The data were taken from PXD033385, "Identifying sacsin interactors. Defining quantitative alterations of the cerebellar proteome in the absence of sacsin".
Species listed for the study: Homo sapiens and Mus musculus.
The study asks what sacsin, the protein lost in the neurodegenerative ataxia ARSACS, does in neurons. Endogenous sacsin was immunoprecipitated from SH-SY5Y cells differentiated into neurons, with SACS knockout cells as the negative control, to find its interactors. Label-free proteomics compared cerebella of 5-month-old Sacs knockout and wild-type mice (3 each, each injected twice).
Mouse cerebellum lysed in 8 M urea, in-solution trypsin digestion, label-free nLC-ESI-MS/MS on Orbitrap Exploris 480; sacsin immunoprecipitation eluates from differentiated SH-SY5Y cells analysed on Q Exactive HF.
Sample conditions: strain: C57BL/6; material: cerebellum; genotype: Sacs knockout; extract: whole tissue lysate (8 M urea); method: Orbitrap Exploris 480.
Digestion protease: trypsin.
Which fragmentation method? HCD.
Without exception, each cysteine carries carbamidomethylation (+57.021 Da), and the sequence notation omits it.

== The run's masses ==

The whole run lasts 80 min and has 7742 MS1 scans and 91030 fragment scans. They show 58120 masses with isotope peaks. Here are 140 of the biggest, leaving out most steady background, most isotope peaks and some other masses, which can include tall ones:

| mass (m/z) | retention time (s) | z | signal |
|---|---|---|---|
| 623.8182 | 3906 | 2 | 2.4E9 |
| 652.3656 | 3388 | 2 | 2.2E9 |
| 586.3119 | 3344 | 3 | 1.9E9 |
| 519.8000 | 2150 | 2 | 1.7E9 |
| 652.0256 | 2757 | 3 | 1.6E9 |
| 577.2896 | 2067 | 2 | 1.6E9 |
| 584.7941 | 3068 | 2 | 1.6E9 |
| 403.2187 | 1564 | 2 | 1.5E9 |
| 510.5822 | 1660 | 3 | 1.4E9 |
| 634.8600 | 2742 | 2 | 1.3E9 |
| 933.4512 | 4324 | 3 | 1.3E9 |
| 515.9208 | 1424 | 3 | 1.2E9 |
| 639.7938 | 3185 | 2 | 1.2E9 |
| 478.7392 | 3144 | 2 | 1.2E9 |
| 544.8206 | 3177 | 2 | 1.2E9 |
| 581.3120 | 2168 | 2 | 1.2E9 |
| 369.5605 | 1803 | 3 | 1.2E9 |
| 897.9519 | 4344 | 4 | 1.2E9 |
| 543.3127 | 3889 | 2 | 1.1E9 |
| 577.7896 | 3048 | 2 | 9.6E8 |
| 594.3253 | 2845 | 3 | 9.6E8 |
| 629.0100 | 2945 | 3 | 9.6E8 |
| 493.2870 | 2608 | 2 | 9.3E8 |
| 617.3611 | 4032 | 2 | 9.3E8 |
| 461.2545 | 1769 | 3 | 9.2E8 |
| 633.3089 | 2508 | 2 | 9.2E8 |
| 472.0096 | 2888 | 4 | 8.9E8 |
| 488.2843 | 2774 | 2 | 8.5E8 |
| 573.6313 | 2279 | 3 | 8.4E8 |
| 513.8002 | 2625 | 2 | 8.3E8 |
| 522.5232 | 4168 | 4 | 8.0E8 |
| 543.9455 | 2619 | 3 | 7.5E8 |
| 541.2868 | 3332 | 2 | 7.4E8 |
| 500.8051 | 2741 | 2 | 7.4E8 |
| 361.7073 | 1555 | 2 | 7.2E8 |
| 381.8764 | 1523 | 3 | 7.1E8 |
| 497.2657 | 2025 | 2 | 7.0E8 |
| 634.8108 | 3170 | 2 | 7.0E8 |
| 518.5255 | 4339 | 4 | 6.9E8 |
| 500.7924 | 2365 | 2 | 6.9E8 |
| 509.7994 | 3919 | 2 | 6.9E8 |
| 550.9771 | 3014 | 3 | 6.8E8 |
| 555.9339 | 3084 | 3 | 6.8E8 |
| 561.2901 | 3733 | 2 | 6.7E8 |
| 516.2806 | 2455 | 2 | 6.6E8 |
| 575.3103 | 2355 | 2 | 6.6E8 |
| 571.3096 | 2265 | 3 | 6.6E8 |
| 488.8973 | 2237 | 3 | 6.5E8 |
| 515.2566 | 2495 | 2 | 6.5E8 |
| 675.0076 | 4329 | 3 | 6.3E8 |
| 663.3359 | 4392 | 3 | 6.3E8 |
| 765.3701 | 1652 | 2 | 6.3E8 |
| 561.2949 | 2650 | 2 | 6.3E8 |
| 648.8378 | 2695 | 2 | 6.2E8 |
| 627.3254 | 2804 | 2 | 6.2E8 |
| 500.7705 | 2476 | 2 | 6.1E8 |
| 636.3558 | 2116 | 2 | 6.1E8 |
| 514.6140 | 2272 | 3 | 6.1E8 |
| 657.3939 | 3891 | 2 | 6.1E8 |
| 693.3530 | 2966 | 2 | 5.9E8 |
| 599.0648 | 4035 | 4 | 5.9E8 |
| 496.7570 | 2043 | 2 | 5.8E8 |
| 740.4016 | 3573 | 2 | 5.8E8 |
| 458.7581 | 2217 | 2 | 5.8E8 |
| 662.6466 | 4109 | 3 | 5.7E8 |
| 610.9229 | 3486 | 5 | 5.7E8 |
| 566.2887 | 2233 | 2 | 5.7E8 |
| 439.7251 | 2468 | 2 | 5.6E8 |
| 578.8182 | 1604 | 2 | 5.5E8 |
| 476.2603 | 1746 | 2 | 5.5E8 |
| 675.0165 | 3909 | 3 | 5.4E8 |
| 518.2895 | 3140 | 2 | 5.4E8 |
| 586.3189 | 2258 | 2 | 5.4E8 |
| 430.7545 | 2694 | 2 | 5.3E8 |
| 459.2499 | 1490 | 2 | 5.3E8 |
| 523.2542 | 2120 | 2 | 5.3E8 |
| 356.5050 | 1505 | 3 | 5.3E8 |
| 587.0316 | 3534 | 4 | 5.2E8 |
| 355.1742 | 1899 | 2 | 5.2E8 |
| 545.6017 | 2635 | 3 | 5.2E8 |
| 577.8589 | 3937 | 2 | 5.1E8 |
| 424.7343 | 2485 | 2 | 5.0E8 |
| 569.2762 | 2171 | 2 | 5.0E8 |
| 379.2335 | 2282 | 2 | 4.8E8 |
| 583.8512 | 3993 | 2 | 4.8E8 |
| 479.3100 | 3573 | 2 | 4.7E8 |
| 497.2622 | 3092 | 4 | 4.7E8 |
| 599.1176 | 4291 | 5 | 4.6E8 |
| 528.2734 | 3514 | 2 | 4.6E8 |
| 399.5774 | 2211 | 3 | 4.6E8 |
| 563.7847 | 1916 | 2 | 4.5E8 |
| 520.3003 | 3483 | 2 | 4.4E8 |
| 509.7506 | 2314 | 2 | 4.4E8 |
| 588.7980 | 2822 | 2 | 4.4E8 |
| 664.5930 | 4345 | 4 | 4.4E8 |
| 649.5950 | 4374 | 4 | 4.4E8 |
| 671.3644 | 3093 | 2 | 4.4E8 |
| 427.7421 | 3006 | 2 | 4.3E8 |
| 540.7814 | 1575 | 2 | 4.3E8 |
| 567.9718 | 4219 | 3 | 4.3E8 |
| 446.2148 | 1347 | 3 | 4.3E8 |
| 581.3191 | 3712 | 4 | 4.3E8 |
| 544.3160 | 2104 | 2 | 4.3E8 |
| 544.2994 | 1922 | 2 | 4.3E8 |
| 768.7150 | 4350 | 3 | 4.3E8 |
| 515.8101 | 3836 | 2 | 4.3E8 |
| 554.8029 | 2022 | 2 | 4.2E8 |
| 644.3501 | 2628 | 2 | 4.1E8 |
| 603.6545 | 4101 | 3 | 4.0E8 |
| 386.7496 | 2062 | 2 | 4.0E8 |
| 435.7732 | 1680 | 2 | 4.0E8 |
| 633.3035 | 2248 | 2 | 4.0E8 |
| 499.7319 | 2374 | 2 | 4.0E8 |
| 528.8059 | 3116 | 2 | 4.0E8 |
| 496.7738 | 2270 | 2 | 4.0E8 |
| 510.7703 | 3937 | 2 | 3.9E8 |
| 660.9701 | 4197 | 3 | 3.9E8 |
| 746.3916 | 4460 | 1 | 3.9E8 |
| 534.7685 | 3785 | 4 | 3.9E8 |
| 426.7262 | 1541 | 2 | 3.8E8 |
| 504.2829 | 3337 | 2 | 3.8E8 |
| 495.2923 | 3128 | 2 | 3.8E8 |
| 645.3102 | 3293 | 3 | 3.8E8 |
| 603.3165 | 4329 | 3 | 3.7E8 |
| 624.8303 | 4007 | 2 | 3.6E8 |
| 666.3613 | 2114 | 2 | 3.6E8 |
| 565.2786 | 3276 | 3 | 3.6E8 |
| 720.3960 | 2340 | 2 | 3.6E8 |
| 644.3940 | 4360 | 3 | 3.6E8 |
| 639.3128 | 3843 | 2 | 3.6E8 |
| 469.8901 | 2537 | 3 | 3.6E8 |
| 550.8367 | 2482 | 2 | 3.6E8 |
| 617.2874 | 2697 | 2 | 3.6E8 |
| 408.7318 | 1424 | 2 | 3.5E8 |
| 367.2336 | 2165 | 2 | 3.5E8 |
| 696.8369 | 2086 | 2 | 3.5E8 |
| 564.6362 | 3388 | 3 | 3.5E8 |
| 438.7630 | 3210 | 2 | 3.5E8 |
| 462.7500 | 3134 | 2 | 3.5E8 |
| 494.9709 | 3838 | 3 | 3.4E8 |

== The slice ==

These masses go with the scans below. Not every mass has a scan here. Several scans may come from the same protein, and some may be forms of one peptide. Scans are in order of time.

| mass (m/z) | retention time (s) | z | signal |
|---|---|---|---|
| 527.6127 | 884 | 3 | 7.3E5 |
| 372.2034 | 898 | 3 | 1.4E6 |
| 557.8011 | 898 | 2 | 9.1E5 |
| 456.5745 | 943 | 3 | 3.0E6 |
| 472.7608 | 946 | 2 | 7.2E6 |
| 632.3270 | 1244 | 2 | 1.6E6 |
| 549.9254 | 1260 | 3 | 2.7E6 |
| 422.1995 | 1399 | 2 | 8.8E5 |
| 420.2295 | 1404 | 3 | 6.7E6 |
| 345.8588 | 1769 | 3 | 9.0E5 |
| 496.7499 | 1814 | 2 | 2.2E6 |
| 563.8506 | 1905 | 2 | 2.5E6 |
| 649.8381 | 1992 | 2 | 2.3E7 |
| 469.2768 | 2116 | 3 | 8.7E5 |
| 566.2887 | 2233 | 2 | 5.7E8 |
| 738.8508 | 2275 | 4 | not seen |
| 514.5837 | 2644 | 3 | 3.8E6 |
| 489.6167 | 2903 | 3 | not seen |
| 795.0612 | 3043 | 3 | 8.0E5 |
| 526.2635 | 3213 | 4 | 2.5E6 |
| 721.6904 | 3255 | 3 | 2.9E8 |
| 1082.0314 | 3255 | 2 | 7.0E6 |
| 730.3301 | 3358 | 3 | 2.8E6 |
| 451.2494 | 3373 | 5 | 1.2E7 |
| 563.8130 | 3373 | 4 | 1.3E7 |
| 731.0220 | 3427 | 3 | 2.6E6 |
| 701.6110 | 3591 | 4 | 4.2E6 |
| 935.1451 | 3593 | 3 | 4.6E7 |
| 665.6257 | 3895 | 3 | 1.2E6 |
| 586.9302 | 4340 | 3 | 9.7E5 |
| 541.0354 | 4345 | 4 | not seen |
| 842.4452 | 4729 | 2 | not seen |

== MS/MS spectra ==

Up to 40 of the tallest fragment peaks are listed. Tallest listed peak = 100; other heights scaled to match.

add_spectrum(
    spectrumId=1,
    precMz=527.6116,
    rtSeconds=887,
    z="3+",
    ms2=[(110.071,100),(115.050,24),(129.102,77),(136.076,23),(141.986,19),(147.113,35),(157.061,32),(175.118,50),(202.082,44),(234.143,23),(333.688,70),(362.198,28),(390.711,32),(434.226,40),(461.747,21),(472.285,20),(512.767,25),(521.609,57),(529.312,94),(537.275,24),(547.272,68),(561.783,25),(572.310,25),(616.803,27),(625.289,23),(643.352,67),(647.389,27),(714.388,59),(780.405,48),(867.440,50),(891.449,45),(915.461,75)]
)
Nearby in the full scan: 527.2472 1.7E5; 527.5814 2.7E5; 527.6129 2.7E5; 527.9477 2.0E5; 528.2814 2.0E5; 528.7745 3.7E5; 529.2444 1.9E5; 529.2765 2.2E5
Rank 1: GRVATSAASGGHGSPLR (very high)
Source protein: MAP7 domain-containing protein 2 (Map7d2, A2AG50)
Fragment ions: 110.07 Imm-H | 115.05 int. GG | 175.12 y1+ | 202.08 int. SGG | 234.14 b5-H2O++ | 333.69 y6++ | 362.20 y7++ | 390.71 y8++ | 434.23 y9++ | 472.29 y4+ | 521.61 parent-H2O+++ | 529.31 y5+ | 572.31 b6+ | 643.35 b7+ | 714.39 b8+ | 780.41 y8+ | 867.44 y9+ | 915.46 b11+

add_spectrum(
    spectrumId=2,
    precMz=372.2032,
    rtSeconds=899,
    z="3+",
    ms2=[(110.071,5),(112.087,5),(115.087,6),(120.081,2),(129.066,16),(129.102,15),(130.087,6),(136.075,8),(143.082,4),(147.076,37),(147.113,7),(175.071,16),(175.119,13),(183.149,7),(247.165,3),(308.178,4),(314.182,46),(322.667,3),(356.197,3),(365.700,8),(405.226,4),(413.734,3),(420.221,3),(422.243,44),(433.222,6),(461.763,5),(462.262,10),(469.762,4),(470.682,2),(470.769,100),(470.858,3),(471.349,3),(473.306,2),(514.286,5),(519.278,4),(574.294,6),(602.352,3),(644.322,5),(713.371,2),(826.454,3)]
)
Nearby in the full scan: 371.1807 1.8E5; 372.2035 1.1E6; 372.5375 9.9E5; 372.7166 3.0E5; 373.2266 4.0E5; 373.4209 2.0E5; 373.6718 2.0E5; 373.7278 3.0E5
Rank 1: SSPLRGPGTSR (very high)
Source protein: Myelin-associated oligodendrocyte basic protein (Mobp, Q9D2P8)
Fragment ions: 112.09 Imm-R-NH3 | 147.08 a2+ | 175.07 b2+ | 175.12 y1+ | 314.18 y9+++ | 365.70 y7++ | 413.73 y8-NH3++ | 420.22 y4+ | 422.24 y8++ | 461.76 y9-H2O++ | 470.77 y9++ | 514.29 y10++ | 574.29 y6+ | 713.37 y7-NH3+ | 826.45 y8-NH3+

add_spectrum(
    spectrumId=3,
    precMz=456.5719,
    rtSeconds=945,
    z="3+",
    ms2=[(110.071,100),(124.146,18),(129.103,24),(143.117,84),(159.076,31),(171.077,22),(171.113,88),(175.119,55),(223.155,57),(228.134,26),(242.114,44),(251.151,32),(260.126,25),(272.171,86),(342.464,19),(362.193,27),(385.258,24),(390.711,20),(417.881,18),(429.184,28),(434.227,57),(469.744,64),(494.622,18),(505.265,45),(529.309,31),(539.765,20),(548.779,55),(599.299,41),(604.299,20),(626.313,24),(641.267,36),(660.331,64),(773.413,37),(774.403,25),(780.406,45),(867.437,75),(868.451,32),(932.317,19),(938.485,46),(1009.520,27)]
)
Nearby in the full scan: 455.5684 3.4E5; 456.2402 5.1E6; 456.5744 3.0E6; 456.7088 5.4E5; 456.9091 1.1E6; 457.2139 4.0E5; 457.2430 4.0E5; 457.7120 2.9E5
Relative to scan 1, the neutral mass is about 213.12 Da lighter. Recurring here: that scan's y1+, y5+, y7++, y8+, y8++, y9+ and y9++.
Rank 1: VATSAASGGHGSPLR (very high)
Source protein: MAP7 domain-containing protein 2 (Map7d2, A2AG50)
Fragment ions: 110.07 Imm-H | 143.12 a2+ | 159.08 int. SA | 171.11 b2+ | 175.12 y1+ | 228.13 y4-NH3++ | 242.11 int. GSP | 260.13 int. ATS | 362.19 y7++ | 385.26 y3+ | 390.71 y8++ | 434.23 y9++ | 469.74 y10++ | 505.27 y11++ | 529.31 y5+ | 539.77 y12-H2O++ | 548.78 y12++ | 599.30 y13++ | 626.31 y14-NH3++ | 780.41 y8+ | 867.44 y9+ | 938.49 y10+ | 1009.52 y11+

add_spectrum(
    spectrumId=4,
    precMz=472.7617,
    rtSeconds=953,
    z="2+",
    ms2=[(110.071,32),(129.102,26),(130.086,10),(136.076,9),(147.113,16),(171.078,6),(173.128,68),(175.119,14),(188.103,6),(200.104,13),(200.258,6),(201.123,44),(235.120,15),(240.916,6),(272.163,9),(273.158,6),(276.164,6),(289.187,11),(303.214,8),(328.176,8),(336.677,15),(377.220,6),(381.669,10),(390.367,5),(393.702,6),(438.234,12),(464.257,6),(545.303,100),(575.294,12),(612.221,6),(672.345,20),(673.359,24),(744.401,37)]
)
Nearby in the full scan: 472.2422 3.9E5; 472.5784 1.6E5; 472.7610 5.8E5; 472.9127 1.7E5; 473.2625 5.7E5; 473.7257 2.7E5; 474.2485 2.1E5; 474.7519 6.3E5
Rank 1: SLAQPATTR (very high)
Source protein: Protein MTSS 2 (Mtss2, Q6P9S0)
Fragment ions: 173.13 a2+ | 175.12 y1+ | 200.10 int. AQ | 201.12 b2+ | 272.16 b3+ | 273.16 y5++ | 276.16 y2+ | 328.18 y6-H2O++ | 377.22 y3+ | 464.26 parent-NH3++ | 545.30 y5+ | 673.36 y6+ | 744.40 y7+

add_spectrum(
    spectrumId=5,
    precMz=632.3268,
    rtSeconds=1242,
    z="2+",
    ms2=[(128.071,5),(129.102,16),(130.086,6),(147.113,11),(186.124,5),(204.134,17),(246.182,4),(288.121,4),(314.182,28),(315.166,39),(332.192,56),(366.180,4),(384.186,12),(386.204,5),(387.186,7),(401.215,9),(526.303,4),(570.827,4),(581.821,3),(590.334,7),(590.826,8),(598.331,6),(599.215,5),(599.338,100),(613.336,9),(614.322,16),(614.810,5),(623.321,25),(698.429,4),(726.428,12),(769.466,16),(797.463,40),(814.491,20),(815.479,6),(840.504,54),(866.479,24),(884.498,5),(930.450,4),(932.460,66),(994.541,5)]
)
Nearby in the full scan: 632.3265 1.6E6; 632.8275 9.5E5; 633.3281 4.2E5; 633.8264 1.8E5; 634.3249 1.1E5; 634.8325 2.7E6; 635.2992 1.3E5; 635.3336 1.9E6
Rank 1: none found

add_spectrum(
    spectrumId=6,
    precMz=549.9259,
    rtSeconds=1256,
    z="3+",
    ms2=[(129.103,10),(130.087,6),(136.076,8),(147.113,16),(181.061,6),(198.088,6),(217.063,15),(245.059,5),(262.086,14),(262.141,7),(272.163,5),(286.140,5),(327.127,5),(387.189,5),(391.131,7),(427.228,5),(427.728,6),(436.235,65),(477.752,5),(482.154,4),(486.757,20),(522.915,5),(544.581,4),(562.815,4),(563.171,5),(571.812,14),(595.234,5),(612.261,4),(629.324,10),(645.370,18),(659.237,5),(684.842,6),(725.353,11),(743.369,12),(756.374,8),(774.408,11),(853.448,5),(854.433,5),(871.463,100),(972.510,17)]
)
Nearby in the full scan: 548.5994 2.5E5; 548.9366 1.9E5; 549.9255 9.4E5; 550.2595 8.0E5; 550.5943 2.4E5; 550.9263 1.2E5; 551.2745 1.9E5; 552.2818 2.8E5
Rank 1: M[+15.9949]NEDGLTPEQRVDK (very high)
Source protein: Visinin-like protein 1 (Vsnl1, P62761)
Fragment ions: 129.10 y1-H2O+ | 130.09 y1-NH3+ | 147.11 y1+ | 198.09 b2-CH4SO+ | 245.06 b2-NH3+ | 262.09 b2+ | 262.14 y2+ | 272.16 int. GLT | 286.14 int. DGL | 327.13 b3-CH4SO+ | 387.19 int. DGLT | 391.13 b3+ | 427.23 y7-H2O++ | 427.73 y7-NH3++ | 436.24 y7++ | 477.75 y8-H2O++ | 486.76 y8++ | 563.17 b5+ | 571.81 y10++ | 612.26 b6-CH4SO+ | 629.32 y11++ | 645.37 y5+ | 659.24 b6-NH3+ | 684.84 y12-H2O++ | 725.35 int. PEQRVD | 774.41 y6+ | 853.45 y7-H2O+ | 854.43 y7-NH3+ | 871.46 y7+ | 972.51 y8+

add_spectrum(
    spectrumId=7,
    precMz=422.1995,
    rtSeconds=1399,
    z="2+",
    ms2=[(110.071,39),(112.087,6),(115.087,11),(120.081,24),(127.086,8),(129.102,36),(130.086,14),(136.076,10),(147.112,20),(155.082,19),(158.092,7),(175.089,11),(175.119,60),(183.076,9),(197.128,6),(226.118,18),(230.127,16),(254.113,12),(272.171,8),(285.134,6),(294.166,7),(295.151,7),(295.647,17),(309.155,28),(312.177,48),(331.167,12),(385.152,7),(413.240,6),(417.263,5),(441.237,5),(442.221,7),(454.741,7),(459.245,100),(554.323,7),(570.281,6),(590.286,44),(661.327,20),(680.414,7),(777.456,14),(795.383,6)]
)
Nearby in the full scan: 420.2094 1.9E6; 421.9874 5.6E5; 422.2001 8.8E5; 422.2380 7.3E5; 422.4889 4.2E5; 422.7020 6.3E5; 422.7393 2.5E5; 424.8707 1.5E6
Rank 1: unidentified

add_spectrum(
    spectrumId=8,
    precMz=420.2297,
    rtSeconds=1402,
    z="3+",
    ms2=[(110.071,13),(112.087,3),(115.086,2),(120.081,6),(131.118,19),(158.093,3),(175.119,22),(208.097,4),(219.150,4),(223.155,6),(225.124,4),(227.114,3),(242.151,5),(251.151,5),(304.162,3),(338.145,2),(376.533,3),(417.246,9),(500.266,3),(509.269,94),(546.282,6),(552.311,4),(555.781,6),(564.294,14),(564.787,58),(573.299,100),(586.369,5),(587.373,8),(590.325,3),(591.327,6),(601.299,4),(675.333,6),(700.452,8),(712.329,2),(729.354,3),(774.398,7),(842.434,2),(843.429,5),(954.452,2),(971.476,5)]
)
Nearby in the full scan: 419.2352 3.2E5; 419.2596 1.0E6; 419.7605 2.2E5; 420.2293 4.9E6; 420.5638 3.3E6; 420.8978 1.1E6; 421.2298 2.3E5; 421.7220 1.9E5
Rank 1: LQSRVEELER (very high)
Source protein: Dynactin subunit 3 (Dctn3, Q9Z0Y1)
Fragment ions: 112.09 Imm-R-NH3 | 158.09 y1-NH3+ | 175.12 y1+ | 225.12 b2-NH3+ | 242.15 b2+ | 304.16 y2+ | 417.25 y3+ | 500.27 y8-H2O++ | 509.27 y8++ | 546.28 y4+ | 564.29 y9-H2O++ | 564.79 y9-NH3++ | 573.30 y9++ | 675.33 y5+ | 774.40 y6+ | 842.43 b7+

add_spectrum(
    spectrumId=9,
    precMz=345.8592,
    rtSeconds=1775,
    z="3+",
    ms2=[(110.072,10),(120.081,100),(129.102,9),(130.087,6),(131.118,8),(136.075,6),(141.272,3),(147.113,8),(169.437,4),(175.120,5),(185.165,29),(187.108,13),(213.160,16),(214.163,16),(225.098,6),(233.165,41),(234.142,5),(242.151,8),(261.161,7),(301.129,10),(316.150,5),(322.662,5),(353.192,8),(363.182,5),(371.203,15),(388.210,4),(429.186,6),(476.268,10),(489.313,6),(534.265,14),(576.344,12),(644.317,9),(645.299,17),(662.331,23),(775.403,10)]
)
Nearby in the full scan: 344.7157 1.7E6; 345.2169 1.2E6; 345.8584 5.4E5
Rank 1: LFLQYHSK (very high)
Source protein: Haloacid dehalogenase-like hydrolase domain-containing 5 (Hdhd5, Q91WM2)
Fragment ions: 110.07 Imm-H | 120.08 Imm-F | 129.10 y1-H2O+ | 130.09 y1-NH3+ | 136.08 Imm-Y | 147.11 y1+ | 225.10 int. HS | 233.17 a2+ | 234.14 y2+ | 242.15 int. LQ | 261.16 b2+ | 301.13 int. YH | 322.66 y5-H2O++ | 353.19 y3-H2O+ | 371.20 y3+ | 388.21 y6++ | 429.19 int. QYH | 534.27 y4+ | 644.32 y5-H2O+ | 645.30 y5-NH3+ | 662.33 y5+ | 775.40 y6+

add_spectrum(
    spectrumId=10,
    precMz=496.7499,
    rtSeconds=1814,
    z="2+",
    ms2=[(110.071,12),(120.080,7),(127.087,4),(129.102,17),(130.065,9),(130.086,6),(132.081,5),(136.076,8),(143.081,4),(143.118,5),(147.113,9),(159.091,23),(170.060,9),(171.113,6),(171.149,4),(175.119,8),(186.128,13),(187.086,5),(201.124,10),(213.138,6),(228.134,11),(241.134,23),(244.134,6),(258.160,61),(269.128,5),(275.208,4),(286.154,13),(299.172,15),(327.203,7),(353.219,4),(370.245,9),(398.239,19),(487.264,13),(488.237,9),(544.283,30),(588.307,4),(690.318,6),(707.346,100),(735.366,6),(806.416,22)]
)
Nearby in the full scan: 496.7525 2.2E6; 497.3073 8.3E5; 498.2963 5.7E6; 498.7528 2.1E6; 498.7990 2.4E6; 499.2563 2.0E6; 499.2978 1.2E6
Rank 1: WVYGPGGTR (very high)
Source protein: Dynactin subunit 3 (Dctn3, Q9Z0Y1)
Fragment ions: 136.08 Imm-Y | 159.09 Imm-W | 175.12 y1+ | 244.13 y5++ | 258.16 a2+ | 286.15 b2+ | 487.26 y5+ | 488.24 parent-NH3++ | 544.28 y6+ | 690.32 y7-NH3+ | 707.35 y7+ | 806.42 y8+

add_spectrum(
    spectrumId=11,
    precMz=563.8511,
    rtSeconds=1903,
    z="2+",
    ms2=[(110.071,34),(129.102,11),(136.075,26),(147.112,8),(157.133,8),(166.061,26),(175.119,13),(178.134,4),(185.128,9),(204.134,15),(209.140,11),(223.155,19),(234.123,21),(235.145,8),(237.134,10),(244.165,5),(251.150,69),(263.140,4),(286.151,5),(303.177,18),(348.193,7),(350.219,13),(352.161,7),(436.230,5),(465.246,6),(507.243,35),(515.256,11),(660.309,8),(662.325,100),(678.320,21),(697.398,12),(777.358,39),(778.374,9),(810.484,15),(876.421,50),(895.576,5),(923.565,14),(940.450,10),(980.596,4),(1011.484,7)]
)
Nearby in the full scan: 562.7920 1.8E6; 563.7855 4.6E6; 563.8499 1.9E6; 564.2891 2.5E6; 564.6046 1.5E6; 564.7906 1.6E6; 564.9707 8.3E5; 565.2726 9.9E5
Rank 1: LRQAVELLGK (high)
Source protein: Gamma-soluble NSF attachment protein (Napg, Q9CWZ7)
Fragment ions: 129.10 y1-H2O+ | 147.11 y1+ | 204.13 y2+ | 697.40 b6+ | 810.48 b7+ | 895.58 a8+ | 923.57 b8+ | 980.60 b9+
Probable co-eluting peptide: LHVDPENFR/2 at m/z 563.78, with 175.12 y1+ | 251.15 b2+ | 350.22 b3+ | 436.23 y3+ | 465.25 b4+ | 662.33 y5+ | 876.42 y7+

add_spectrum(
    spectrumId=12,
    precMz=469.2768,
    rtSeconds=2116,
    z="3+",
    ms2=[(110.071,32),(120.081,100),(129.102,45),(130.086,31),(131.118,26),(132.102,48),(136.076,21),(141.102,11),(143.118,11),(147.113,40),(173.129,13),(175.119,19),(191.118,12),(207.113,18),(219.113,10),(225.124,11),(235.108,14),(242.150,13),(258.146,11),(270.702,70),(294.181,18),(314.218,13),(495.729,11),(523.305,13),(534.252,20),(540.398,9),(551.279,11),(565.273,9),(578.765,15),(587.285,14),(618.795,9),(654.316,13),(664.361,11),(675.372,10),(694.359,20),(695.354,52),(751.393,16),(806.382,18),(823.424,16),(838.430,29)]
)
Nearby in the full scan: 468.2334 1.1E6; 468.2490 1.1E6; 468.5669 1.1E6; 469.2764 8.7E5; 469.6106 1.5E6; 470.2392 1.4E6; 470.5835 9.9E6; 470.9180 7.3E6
Rank 1: RKLGISSLQEFK (very high)
Source protein: Tumor protein D52 (Tpd52, F8WHQ1)
Fragment ions: 120.08 Imm-F | 129.10 y1-H2O+ | 130.09 y1-NH3+ | 147.11 y1+ | 258.15 int. GIS | 294.18 y2+ | 534.25 y4-NH3+ | 551.28 y4+ | 664.36 y5+ | 751.39 y6+ | 838.43 y7+

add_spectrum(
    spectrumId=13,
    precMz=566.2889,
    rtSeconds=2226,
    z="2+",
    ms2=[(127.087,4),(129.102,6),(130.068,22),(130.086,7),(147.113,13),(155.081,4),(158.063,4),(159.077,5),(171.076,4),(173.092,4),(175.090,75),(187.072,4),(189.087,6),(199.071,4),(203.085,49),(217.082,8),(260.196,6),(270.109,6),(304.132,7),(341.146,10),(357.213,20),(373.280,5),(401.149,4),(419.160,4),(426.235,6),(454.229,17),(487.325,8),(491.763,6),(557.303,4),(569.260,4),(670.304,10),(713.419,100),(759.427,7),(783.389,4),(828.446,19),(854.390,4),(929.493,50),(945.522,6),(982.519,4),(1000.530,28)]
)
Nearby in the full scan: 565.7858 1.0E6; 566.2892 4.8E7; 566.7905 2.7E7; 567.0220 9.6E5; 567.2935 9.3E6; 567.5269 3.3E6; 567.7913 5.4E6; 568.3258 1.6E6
Rank 1: MATDPENIIK (very high)
Source protein: Synaptophysin (Syp, Q62277)
Fragment ions: 129.10 y1-H2O+ | 130.09 y1-NH3+ | 147.11 y1+ | 155.08 int. AT-H2O | 173.09 int. AT | 175.09 a2+ | 189.09 int. TD-CO | 199.07 int. TD-H2O | 203.09 b2+ | 217.08 int. TD | 260.20 y2+ | 304.13 b3+ | 341.15 int. PEN | 357.21 y6++ | 373.28 y3+ | 401.15 b4-H2O+ | 419.16 b4+ | 454.23 int. PENI | 487.33 y4+ | 491.76 y9-H2O++ | 713.42 y6+ | 828.45 y7+ | 929.49 y8+ | 982.52 y9-H2O+ | 1000.53 y9+

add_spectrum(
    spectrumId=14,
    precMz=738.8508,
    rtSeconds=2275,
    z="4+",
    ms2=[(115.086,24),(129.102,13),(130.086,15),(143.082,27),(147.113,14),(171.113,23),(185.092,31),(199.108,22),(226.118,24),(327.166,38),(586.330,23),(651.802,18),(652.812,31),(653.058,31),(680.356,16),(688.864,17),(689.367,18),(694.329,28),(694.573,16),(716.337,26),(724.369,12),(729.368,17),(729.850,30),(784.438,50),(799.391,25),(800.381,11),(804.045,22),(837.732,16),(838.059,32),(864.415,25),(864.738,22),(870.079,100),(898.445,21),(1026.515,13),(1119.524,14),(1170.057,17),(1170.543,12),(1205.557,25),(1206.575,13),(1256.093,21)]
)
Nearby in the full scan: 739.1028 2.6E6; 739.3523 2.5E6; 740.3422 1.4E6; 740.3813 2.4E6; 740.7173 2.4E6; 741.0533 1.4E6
Rank 1: AATTPTATYNSDRDNSFLQVHNCIQK (high)
Source protein: Voltage-dependent calcium channel gamma-2 subunit (Cacng2, O88602)
Fragment ions: 115.09 a2+ | 129.10 y1-H2O+ | 130.09 y1-NH3+ | 143.08 b2+ | 147.11 y1+ | 171.11 int. TP-CO | 199.11 int. TP | 226.12 b3-H2O+ | 327.17 b4-H2O+ | 799.39 y6+ | 804.05 y20+++ | 837.73 y21+++ | 838.06 y21+++ isotope | 870.08 y22+++ | 898.45 y7+ | 1026.52 y8+ | 1119.52 y18++ | 1170.06 y19++ | 1205.56 y20++ | 1256.09 y21++

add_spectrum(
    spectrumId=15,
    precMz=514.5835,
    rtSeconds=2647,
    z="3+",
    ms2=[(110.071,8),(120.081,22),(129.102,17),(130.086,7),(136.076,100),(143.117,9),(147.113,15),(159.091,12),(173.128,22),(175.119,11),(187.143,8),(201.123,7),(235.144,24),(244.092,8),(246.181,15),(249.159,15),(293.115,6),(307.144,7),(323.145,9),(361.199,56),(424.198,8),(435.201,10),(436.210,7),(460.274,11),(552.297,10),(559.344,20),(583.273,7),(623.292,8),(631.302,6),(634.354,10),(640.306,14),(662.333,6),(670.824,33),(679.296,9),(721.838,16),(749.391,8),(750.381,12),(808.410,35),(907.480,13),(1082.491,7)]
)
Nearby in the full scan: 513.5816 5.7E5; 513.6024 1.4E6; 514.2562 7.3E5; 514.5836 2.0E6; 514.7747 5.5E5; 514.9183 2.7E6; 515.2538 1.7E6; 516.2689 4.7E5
Rank 1: VYEDQVGKFDWR (very high)
Source protein: ER membrane protein complex subunit 1 (Emc1, Q8C7X2)
Fragment ions: 120.08 Imm-F | 136.08 Imm-Y | 159.09 Imm-W | 175.12 y1+ | 235.14 a2+ | 244.09 int. DQ | 293.12 int. YE | 361.20 y2+ | 623.29 y4+ | 631.30 y10-H2O++ | 640.31 y10++ | 721.84 y11++ | 808.41 y6+ | 907.48 y7+

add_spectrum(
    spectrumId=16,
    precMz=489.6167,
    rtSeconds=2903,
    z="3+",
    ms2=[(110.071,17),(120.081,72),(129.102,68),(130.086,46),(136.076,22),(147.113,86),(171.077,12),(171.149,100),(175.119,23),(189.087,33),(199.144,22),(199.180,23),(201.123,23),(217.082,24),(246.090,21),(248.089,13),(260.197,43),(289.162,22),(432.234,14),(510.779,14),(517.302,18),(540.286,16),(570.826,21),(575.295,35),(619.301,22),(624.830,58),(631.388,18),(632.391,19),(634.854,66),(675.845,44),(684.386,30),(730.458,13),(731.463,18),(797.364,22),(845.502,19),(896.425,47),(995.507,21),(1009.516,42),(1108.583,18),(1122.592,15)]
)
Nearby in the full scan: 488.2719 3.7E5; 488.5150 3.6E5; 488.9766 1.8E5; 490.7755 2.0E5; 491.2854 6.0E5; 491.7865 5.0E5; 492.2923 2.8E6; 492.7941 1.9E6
Rank 1: VVQSFRYDVILK (very high)
Source protein: Mitochondrial transcription rescue factor 1 (Mtres1, Q9CQF4)
Fragment ions: 120.08 Imm-F | 129.10 y1-H2O+ | 130.09 y1-NH3+ | 136.08 Imm-Y | 147.11 y1+ | 171.15 a2+ | 199.14 b2+ | 260.20 y2+ | 570.83 y9++ | 634.85 y10++ | 684.39 y11++

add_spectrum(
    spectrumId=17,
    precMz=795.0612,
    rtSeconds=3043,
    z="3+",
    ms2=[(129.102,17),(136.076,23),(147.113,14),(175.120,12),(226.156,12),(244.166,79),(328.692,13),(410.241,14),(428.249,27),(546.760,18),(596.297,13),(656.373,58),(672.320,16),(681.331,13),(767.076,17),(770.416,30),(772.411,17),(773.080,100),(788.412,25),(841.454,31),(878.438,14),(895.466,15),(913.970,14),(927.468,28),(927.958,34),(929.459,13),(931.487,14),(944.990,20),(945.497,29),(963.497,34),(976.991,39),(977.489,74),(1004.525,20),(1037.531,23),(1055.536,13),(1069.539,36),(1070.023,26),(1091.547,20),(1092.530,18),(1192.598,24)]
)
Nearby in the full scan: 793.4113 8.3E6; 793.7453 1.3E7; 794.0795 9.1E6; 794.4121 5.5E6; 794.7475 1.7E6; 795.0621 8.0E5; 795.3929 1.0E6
Rank 1: DSPLEHHLYVTSYANPGEVVR (high)
Source protein: Dipeptidyl peptidase 8 (Dpp8, Q80YA7)
Fragment ions: 136.08 Imm-Y | 175.12 y1+ | 328.69 y6++ | 546.76 b9++ | 596.30 b10++ | 656.37 y6+ | 681.33 b12-H2O++ | 770.42 y7+ | 841.45 y8+ | 929.46 b8+ | 976.99 y17-H2O++ | 977.49 y17-NH3++ | 1004.53 y9+ | 1091.55 y10+ | 1092.53 b9+ | 1192.60 y11+

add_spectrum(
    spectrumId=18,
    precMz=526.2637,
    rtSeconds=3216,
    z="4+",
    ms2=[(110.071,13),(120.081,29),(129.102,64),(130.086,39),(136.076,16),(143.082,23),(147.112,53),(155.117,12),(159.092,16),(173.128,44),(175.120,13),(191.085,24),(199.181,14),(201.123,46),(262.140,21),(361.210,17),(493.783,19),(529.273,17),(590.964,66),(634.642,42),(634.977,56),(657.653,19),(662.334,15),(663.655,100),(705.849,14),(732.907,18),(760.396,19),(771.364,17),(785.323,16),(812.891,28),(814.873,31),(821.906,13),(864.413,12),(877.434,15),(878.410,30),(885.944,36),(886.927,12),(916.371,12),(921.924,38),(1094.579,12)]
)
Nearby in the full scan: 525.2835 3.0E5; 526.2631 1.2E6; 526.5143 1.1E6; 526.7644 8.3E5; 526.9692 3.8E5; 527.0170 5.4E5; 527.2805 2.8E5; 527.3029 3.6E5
Rank 1: LSMWDRPDDLIGRADVDK (high)
Source protein: Transcription elongation regulator 1 (Tcerg1, Q8CGF7)
Fragment ions: 129.10 y1-H2O+ | 130.09 y1-NH3+ | 147.11 y1+ | 159.09 Imm-W | 173.13 a2+ | 201.12 b2+ | 262.14 y2+ | 361.21 y3+ | 493.78 y9++ | 590.96 y15+++ | 634.64 y16+++ | 634.98 y16+++ isotope | 663.66 y17+++ | 760.40 y7+ | 771.36 b6-H2O+ | 877.43 y15-NH3++ | 885.94 y15++

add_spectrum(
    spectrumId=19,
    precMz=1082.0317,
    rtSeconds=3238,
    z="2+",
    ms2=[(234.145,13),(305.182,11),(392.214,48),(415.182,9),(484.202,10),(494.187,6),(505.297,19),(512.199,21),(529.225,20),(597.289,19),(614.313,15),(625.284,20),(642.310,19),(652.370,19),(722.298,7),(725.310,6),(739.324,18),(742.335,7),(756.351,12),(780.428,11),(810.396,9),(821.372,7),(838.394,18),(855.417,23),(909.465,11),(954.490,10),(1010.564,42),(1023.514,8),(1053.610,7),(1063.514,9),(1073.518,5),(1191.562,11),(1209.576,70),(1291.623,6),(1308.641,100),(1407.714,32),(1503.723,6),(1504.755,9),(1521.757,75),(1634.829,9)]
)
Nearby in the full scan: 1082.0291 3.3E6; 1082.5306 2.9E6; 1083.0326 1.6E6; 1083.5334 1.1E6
Rank 1: LGEDNINVVEGNEQFISASK (very high)
Source protein: Serine protease 1 (PRSS1, P00760, Bos taurus), a common contaminant
Fragment ions: 234.15 y2+ | 305.18 y3+ | 392.21 y4+ | 415.18 b4+ | 505.30 y5+ | 512.20 b5-NH3+ | 529.23 b5+ | 614.31 a6+ | 625.28 b6-NH3+ | 642.31 b6+ | 652.37 y6+ | 739.32 b7-NH3+ | 756.35 b7+ | 780.43 y7+ | 838.39 b8-NH3+ | 855.42 b8+ | 909.47 y8+ | 954.49 b9+ | 1023.51 y9+ | 1063.51 y10-NH3+ | 1073.52 parent-NH3++ | 1191.56 y11-H2O+ | 1209.58 y11+ | 1291.62 y12-NH3+ | 1308.64 y12+ | 1407.71 y13+ | 1521.76 y14+ | 1634.83 y15+

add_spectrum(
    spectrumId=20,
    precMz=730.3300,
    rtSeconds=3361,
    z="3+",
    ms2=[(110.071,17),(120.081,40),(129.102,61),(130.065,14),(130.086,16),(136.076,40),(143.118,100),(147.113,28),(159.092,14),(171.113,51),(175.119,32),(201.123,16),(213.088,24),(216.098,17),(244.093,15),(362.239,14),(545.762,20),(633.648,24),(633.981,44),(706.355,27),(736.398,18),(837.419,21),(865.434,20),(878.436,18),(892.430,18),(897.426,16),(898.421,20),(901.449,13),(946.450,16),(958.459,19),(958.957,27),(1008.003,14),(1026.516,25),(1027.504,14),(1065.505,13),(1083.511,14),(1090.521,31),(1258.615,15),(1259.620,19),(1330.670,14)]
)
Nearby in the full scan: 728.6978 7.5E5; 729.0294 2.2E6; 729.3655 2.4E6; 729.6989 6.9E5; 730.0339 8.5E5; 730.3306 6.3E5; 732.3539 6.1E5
Rank 1: ASMMYLENGTPDTAAM[+15.9949]ALER with an M+1 precursor (low)
Source protein: Gamma-soluble NSF attachment protein (Napg, Q9CWZ7), if the peptide is right
Fragment ions: 136.08 Imm-Y | 175.12 y1+ | 545.76 y10++ | 706.36 y6+ | 878.44 y8+ | 1026.52 y10-CH4SO+ | 1090.52 y10+

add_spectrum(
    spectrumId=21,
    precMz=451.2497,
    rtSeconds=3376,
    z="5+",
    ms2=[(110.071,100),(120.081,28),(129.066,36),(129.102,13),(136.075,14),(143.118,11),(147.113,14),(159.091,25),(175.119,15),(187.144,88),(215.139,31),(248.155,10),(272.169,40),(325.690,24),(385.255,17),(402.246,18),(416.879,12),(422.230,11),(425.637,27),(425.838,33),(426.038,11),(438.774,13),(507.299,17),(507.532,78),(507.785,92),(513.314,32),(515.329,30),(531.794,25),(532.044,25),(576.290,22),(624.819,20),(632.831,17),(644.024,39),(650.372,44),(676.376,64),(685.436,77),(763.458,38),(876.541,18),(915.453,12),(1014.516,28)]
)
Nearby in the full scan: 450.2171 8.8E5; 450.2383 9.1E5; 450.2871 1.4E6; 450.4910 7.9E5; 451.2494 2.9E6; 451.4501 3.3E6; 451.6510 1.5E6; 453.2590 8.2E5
Rank 1: GAPPGYRPSAWVHLLHQLPR (very high)
Source protein: Protein tweety homolog 1 (Ttyh1, Q9D3A9)
Fragment ions: 110.07 Imm-H | 129.07 b2+ | 136.08 Imm-Y | 159.09 Imm-W | 175.12 y1+ | 272.17 y2+ | 325.69 y5++ | 385.26 y3+ | 425.64 y18^5 | 425.84 y18^5 isotope | 426.04 y18^5 2nd isotope | 438.77 y7++ | 507.30 y8++ | 513.31 y4+ | 644.02 y16+++ | 650.37 y5+ | 676.38 y17+++ | 763.46 y6+ | 876.54 y7+

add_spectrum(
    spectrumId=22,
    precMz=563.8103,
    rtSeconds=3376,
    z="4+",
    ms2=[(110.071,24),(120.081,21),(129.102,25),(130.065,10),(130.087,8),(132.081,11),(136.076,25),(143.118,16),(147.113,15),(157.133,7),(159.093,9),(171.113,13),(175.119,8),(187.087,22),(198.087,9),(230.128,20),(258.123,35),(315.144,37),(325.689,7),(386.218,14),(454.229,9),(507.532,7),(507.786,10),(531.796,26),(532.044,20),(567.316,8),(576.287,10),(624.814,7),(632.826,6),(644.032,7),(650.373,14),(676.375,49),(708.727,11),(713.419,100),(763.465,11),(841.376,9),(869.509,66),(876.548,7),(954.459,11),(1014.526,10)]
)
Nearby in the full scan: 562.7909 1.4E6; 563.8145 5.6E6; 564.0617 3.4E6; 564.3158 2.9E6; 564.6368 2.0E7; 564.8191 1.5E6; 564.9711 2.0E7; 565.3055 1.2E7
The same neutral mass as scan 21, in a different charge state and at about the same time. Recurring here: that scan's y1+, y5+, y5++, y6+, y7+, y16+++ and y17+++.
Rank 1: GAPPGYRPSAWVHLLHQLPR (high)
Source protein: Protein tweety homolog 1 (Ttyh1, Q9D3A9)
Fragment ions: 110.07 Imm-H | 136.08 Imm-Y | 159.09 Imm-W | 175.12 y1+ | 325.69 y5++ | 507.53 y17++++ | 507.79 y17++++ isotope | 531.80 y18++++ | 532.04 y18++++ isotope | 644.03 y16+++ | 650.37 y5+ | 676.38 y17+++ | 708.73 y18+++ | 763.47 y6+ | 876.55 y7+

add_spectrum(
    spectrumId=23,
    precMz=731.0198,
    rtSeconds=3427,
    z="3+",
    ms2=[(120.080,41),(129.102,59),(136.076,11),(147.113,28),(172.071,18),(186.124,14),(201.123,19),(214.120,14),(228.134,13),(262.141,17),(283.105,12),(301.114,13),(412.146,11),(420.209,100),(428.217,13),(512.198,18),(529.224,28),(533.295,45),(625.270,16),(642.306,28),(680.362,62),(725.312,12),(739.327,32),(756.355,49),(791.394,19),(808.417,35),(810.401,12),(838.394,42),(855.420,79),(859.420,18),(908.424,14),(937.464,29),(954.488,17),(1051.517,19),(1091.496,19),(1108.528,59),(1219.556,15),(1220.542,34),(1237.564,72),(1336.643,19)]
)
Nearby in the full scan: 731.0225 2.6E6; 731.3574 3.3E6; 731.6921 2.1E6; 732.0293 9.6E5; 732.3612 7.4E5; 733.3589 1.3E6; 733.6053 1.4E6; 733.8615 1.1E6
Compared with scan 19, the neutral mass is about 27.99 Da heavier. Shared peaks include scan 19's b5+, b6+, b7+, b8+ and b9+. Shifted by that mass: that scan's y2+ to 262.14, y4+ to 420.21, y5+ to 533.30, y6+ to 680.36, y7+ to 808.42.
Rank 1: LGEDNINVVEGNEQFISAS[+27.9949]K (high)
Source protein: Serine protease 1 (PRSS1, P00760, Bos taurus), a common contaminant
Fragment ions: 120.08 Imm-F | 129.10 y1-H2O+ | 147.11 y1+ | 172.07 int. GN | 186.12 int. NV-CO | 201.12 int. IS | 214.12 int. NV | 228.13 int. NI | 262.14 y2+ | 283.11 int. EGN-H2O | 301.11 int. EGN | 420.21 y4+ | 512.20 b5-NH3+ | 529.22 b5+ | 533.30 y5+ | 642.31 b6+ | 680.36 y6+ | 739.33 b7-NH3+ | 756.36 b7+ | 791.39 y7-NH3+ | 808.42 y7+ | 838.39 b8-NH3+ | 855.42 b8+ | 937.46 y8+ | 954.49 b9+ | 1051.52 y9+ | 1091.50 y10-NH3+ | 1108.53 y10+ | 1219.56 y11-H2O+ | 1220.54 y11-NH3+ | 1237.56 y11+ | 1336.64 y12+

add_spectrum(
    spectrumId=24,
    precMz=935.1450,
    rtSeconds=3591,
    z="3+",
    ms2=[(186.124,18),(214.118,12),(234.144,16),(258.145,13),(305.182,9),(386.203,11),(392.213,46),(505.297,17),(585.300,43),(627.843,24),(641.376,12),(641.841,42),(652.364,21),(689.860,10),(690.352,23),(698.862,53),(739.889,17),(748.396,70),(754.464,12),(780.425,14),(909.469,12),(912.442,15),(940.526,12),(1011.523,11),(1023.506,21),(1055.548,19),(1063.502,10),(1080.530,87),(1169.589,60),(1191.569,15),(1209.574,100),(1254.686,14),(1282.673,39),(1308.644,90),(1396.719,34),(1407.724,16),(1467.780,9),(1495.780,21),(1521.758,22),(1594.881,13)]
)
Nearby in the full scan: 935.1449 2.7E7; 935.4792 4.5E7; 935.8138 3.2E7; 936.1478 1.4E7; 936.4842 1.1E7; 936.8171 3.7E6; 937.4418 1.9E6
Relative to scan 19, this peptide measures about 640.36 Da heavier. Shared peaks include scan 19's y5+, y6+, y7+, y8+, y9+, y11+, y12+ and y14+. Shifted by that mass: that scan's b4+ to 1055.55 (b10+ here), b5+ to 1169.59 (b11+ here), b6+ to 1282.67 (b12+ here), b7+ to 1396.72 (b13+ here), b8+ to 1495.78 (b14+ here).
Rank 1: SGIQVRLGEDNINVVEGNEQFISASK (very high)
Source protein: Serine protease 1 (PRSS1, P00760, Bos taurus), a common contaminant
Fragment ions: 186.12 int. NV-CO | 214.12 int. NV | 234.14 y2+ | 258.15 b3+ | 305.18 y3+ | 386.20 b4+ | 392.21 y4+ | 505.30 y5+ | 585.30 b11++ | 641.38 b6+ | 641.84 b12++ | 652.36 y6+ | 689.86 b13-H2O++ | 690.35 b13-NH3++ | 698.86 b13++ | 739.89 b14-NH3++ | 748.40 b14++ | 754.46 b7+ | 780.43 y7+ | 909.47 y8+ | 940.53 b9+ | 1023.51 y9+ | 1055.55 b10+ | 1063.50 y10-NH3+ | 1080.53 y10+ | 1169.59 b11+ | 1191.57 y11-H2O+ | 1209.57 y11+ | 1254.69 a12+ | 1282.67 b12+ | 1308.64 y12+ | 1396.72 b13+ | 1495.78 b14+ | 1521.76 y14+

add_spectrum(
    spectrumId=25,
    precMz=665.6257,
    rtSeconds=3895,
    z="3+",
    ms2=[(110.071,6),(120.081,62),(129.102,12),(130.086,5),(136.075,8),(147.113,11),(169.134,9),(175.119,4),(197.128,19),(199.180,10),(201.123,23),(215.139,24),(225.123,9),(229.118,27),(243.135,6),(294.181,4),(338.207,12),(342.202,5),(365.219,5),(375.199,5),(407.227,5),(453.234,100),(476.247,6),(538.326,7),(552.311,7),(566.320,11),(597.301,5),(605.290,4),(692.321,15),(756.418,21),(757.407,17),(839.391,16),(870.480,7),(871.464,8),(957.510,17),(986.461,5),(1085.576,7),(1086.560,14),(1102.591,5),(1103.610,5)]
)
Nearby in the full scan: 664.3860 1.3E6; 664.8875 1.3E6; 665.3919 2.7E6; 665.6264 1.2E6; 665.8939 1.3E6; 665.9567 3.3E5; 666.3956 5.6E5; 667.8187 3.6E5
Rank 1: INDDDSFTTFFSETGNGK (high)
Source protein: Tubulin alpha-8 chain (Tuba8, Q9JJZ2)
Fragment ions: 120.08 Imm-F | 129.10 y1-H2O+ | 130.09 y1-NH3+ | 147.11 y1+ | 375.20 y4+ | 476.25 y5+ | 605.29 y6+ | 692.32 y7+ | 839.39 y8+ | 986.46 y9+

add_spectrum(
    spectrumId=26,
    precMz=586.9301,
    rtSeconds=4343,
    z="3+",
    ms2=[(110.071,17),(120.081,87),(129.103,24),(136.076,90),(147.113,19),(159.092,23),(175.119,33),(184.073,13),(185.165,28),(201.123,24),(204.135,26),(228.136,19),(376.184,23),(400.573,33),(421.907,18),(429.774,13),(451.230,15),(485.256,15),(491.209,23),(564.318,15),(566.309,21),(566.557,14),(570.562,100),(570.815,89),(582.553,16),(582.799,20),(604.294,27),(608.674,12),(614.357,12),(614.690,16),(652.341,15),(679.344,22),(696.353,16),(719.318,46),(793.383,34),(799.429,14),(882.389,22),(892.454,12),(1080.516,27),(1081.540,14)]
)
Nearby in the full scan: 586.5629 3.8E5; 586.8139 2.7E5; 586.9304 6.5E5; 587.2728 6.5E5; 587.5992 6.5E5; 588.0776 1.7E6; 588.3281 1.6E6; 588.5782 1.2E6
Rank 1: LNWAFNMYDLDGDGK (very high)
Source protein: Visinin-like protein 1 (Vsnl1, P62761)
Fragment ions: 120.08 Imm-F | 129.10 y1-H2O+ | 136.08 Imm-Y | 147.11 y1+ | 159.09 Imm-W | 204.14 y2+ | 228.14 b2+ | 376.18 y4+ | 485.26 b4+ | 491.21 y5+ | 604.29 y6+ | 719.32 y7+ | 882.39 y8+

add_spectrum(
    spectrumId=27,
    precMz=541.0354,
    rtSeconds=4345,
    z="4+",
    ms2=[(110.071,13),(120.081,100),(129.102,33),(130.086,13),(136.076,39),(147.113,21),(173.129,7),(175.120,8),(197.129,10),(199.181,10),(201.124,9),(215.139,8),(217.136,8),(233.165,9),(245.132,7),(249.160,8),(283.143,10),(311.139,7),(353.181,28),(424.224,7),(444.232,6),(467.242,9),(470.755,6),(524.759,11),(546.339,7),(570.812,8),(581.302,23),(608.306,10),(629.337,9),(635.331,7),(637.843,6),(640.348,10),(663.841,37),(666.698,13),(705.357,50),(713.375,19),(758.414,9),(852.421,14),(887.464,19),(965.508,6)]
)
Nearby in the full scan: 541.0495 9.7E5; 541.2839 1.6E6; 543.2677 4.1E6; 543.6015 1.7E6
Rank 1: YLRIPDEIIDMVREEAAK (high)
Source protein: U6 snRNA-associated Sm-like protein LSm4 (Lsm4, Q9QXA5)
Fragment ions: 129.10 y1-H2O+ | 130.09 y1-NH3+ | 136.08 Imm-Y | 147.11 y1+ | 201.12 y2-NH3+ | 249.16 a2+ | 444.23 b7++ | 467.24 y8++ | 524.76 y9++ | 546.34 b4+ | 581.30 y10++ | 629.34 y11-NH3++ | 637.84 y11++ | 666.70 y17+++ | 758.41 b6+ | 887.46 b7+

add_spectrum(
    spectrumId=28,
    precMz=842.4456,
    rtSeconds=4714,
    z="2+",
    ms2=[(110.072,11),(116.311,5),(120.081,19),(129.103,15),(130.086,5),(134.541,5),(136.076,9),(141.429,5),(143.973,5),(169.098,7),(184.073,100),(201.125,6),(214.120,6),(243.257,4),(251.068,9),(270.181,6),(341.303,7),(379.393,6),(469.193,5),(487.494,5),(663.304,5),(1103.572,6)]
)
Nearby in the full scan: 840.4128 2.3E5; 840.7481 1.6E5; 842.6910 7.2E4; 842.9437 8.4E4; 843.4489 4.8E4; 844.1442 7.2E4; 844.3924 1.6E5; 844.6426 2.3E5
Rank 1: unknown

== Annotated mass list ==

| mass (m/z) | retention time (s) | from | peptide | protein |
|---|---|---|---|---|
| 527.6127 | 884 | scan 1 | GRVATSAASGGHGSPLR | Map7d2 |
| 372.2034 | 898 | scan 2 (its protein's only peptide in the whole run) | SSPLRGPGTSR | Mobp (rests on one peptide) |
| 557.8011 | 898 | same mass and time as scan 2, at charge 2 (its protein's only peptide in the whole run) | SSPLRGPGTSR | Mobp (rests on one peptide) |
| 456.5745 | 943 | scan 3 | VATSAASGGHGSPLR | Map7d2 |
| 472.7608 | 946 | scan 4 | SLAQPATTR | Mtss2 |
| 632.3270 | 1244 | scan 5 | unlabelled | - |
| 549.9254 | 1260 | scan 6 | M[+15.9949]NEDGLTPEQRVDK | Vsnl1 |
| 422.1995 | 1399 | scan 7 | unlabelled | - |
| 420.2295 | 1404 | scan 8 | LQSRVEELER | Dctn3 |
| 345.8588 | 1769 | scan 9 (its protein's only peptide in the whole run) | LFLQYHSK | Hdhd5 (rests on one peptide) |
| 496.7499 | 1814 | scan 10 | WVYGPGGTR | Dctn3 |
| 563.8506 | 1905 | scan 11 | LRQAVELLGK | Napg |
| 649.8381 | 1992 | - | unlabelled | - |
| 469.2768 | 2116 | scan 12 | RKLGISSLQEFK | Tpd52 |
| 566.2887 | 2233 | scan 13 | MATDPENIIK | Syp |
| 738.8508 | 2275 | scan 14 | AATTPTATYNSDRDNSFLQVHNCIQK | Cacng2 |
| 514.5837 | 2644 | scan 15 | VYEDQVGKFDWR | Emc1 |
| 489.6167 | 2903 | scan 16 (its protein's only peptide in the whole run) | VVQSFRYDVILK | Mtres1 (rests on one peptide) |
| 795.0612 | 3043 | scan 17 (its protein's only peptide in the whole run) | DSPLEHHLYVTSYANPGEVVR | Dpp8 (rests on one peptide) |
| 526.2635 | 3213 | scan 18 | LSMWDRPDDLIGRADVDK | Tcerg1 |
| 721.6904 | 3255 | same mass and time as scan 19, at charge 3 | LGEDNINVVEGNEQFISASK | PRSS1 of Bos taurus, a contaminant |
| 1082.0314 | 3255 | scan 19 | LGEDNINVVEGNEQFISASK | PRSS1 of Bos taurus, a contaminant |
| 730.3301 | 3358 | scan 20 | ASMMYLENGTPDTAAM[+15.9949]ALER with an M+1 precursor (uncertain) | Napg, if the peptide is right |
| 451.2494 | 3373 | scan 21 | GAPPGYRPSAWVHLLHQLPR | Ttyh1 |
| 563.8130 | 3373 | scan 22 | GAPPGYRPSAWVHLLHQLPR | Ttyh1 |
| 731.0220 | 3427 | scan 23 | LGEDNINVVEGNEQFISAS[+27.9949]K | PRSS1 of Bos taurus, a contaminant |
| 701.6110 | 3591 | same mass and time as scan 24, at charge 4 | SGIQVRLGEDNINVVEGNEQFISASK | PRSS1 of Bos taurus, a contaminant |
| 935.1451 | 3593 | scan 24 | SGIQVRLGEDNINVVEGNEQFISASK | PRSS1 of Bos taurus, a contaminant |
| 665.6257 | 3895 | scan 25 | INDDDSFTTFFSETGNGK | Tuba8 |
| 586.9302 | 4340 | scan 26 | LNWAFNMYDLDGDGK | Vsnl1 |
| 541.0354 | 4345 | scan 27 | YLRIPDEIIDMVREEAAK | Lsm4 |
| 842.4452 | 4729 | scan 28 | unlabelled | - |

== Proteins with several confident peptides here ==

- Scans 1 and 3: 2 peptides of MAP7 domain-containing protein 2 (Map7d2, A2AG50). These scans cover residues 302-318 of its 781 residues.
- Scans 6 and 26: 2 peptides of Visinin-like protein 1 (Vsnl1, P62761). These scans cover residues 101-115 and 140-153 of its 191 residues.
- Scans 8 and 10: 2 peptides of Dynactin subunit 3 (Dctn3, Q9Z0Y1). These scans cover residues 10-28 of its 186 residues.
- Scans 19, 23 and 24: 2 peptides of Serine protease 1 (PRSS1, P00760, Bos taurus), a common contaminant. These scans cover residues 67-92 of its 246 residues.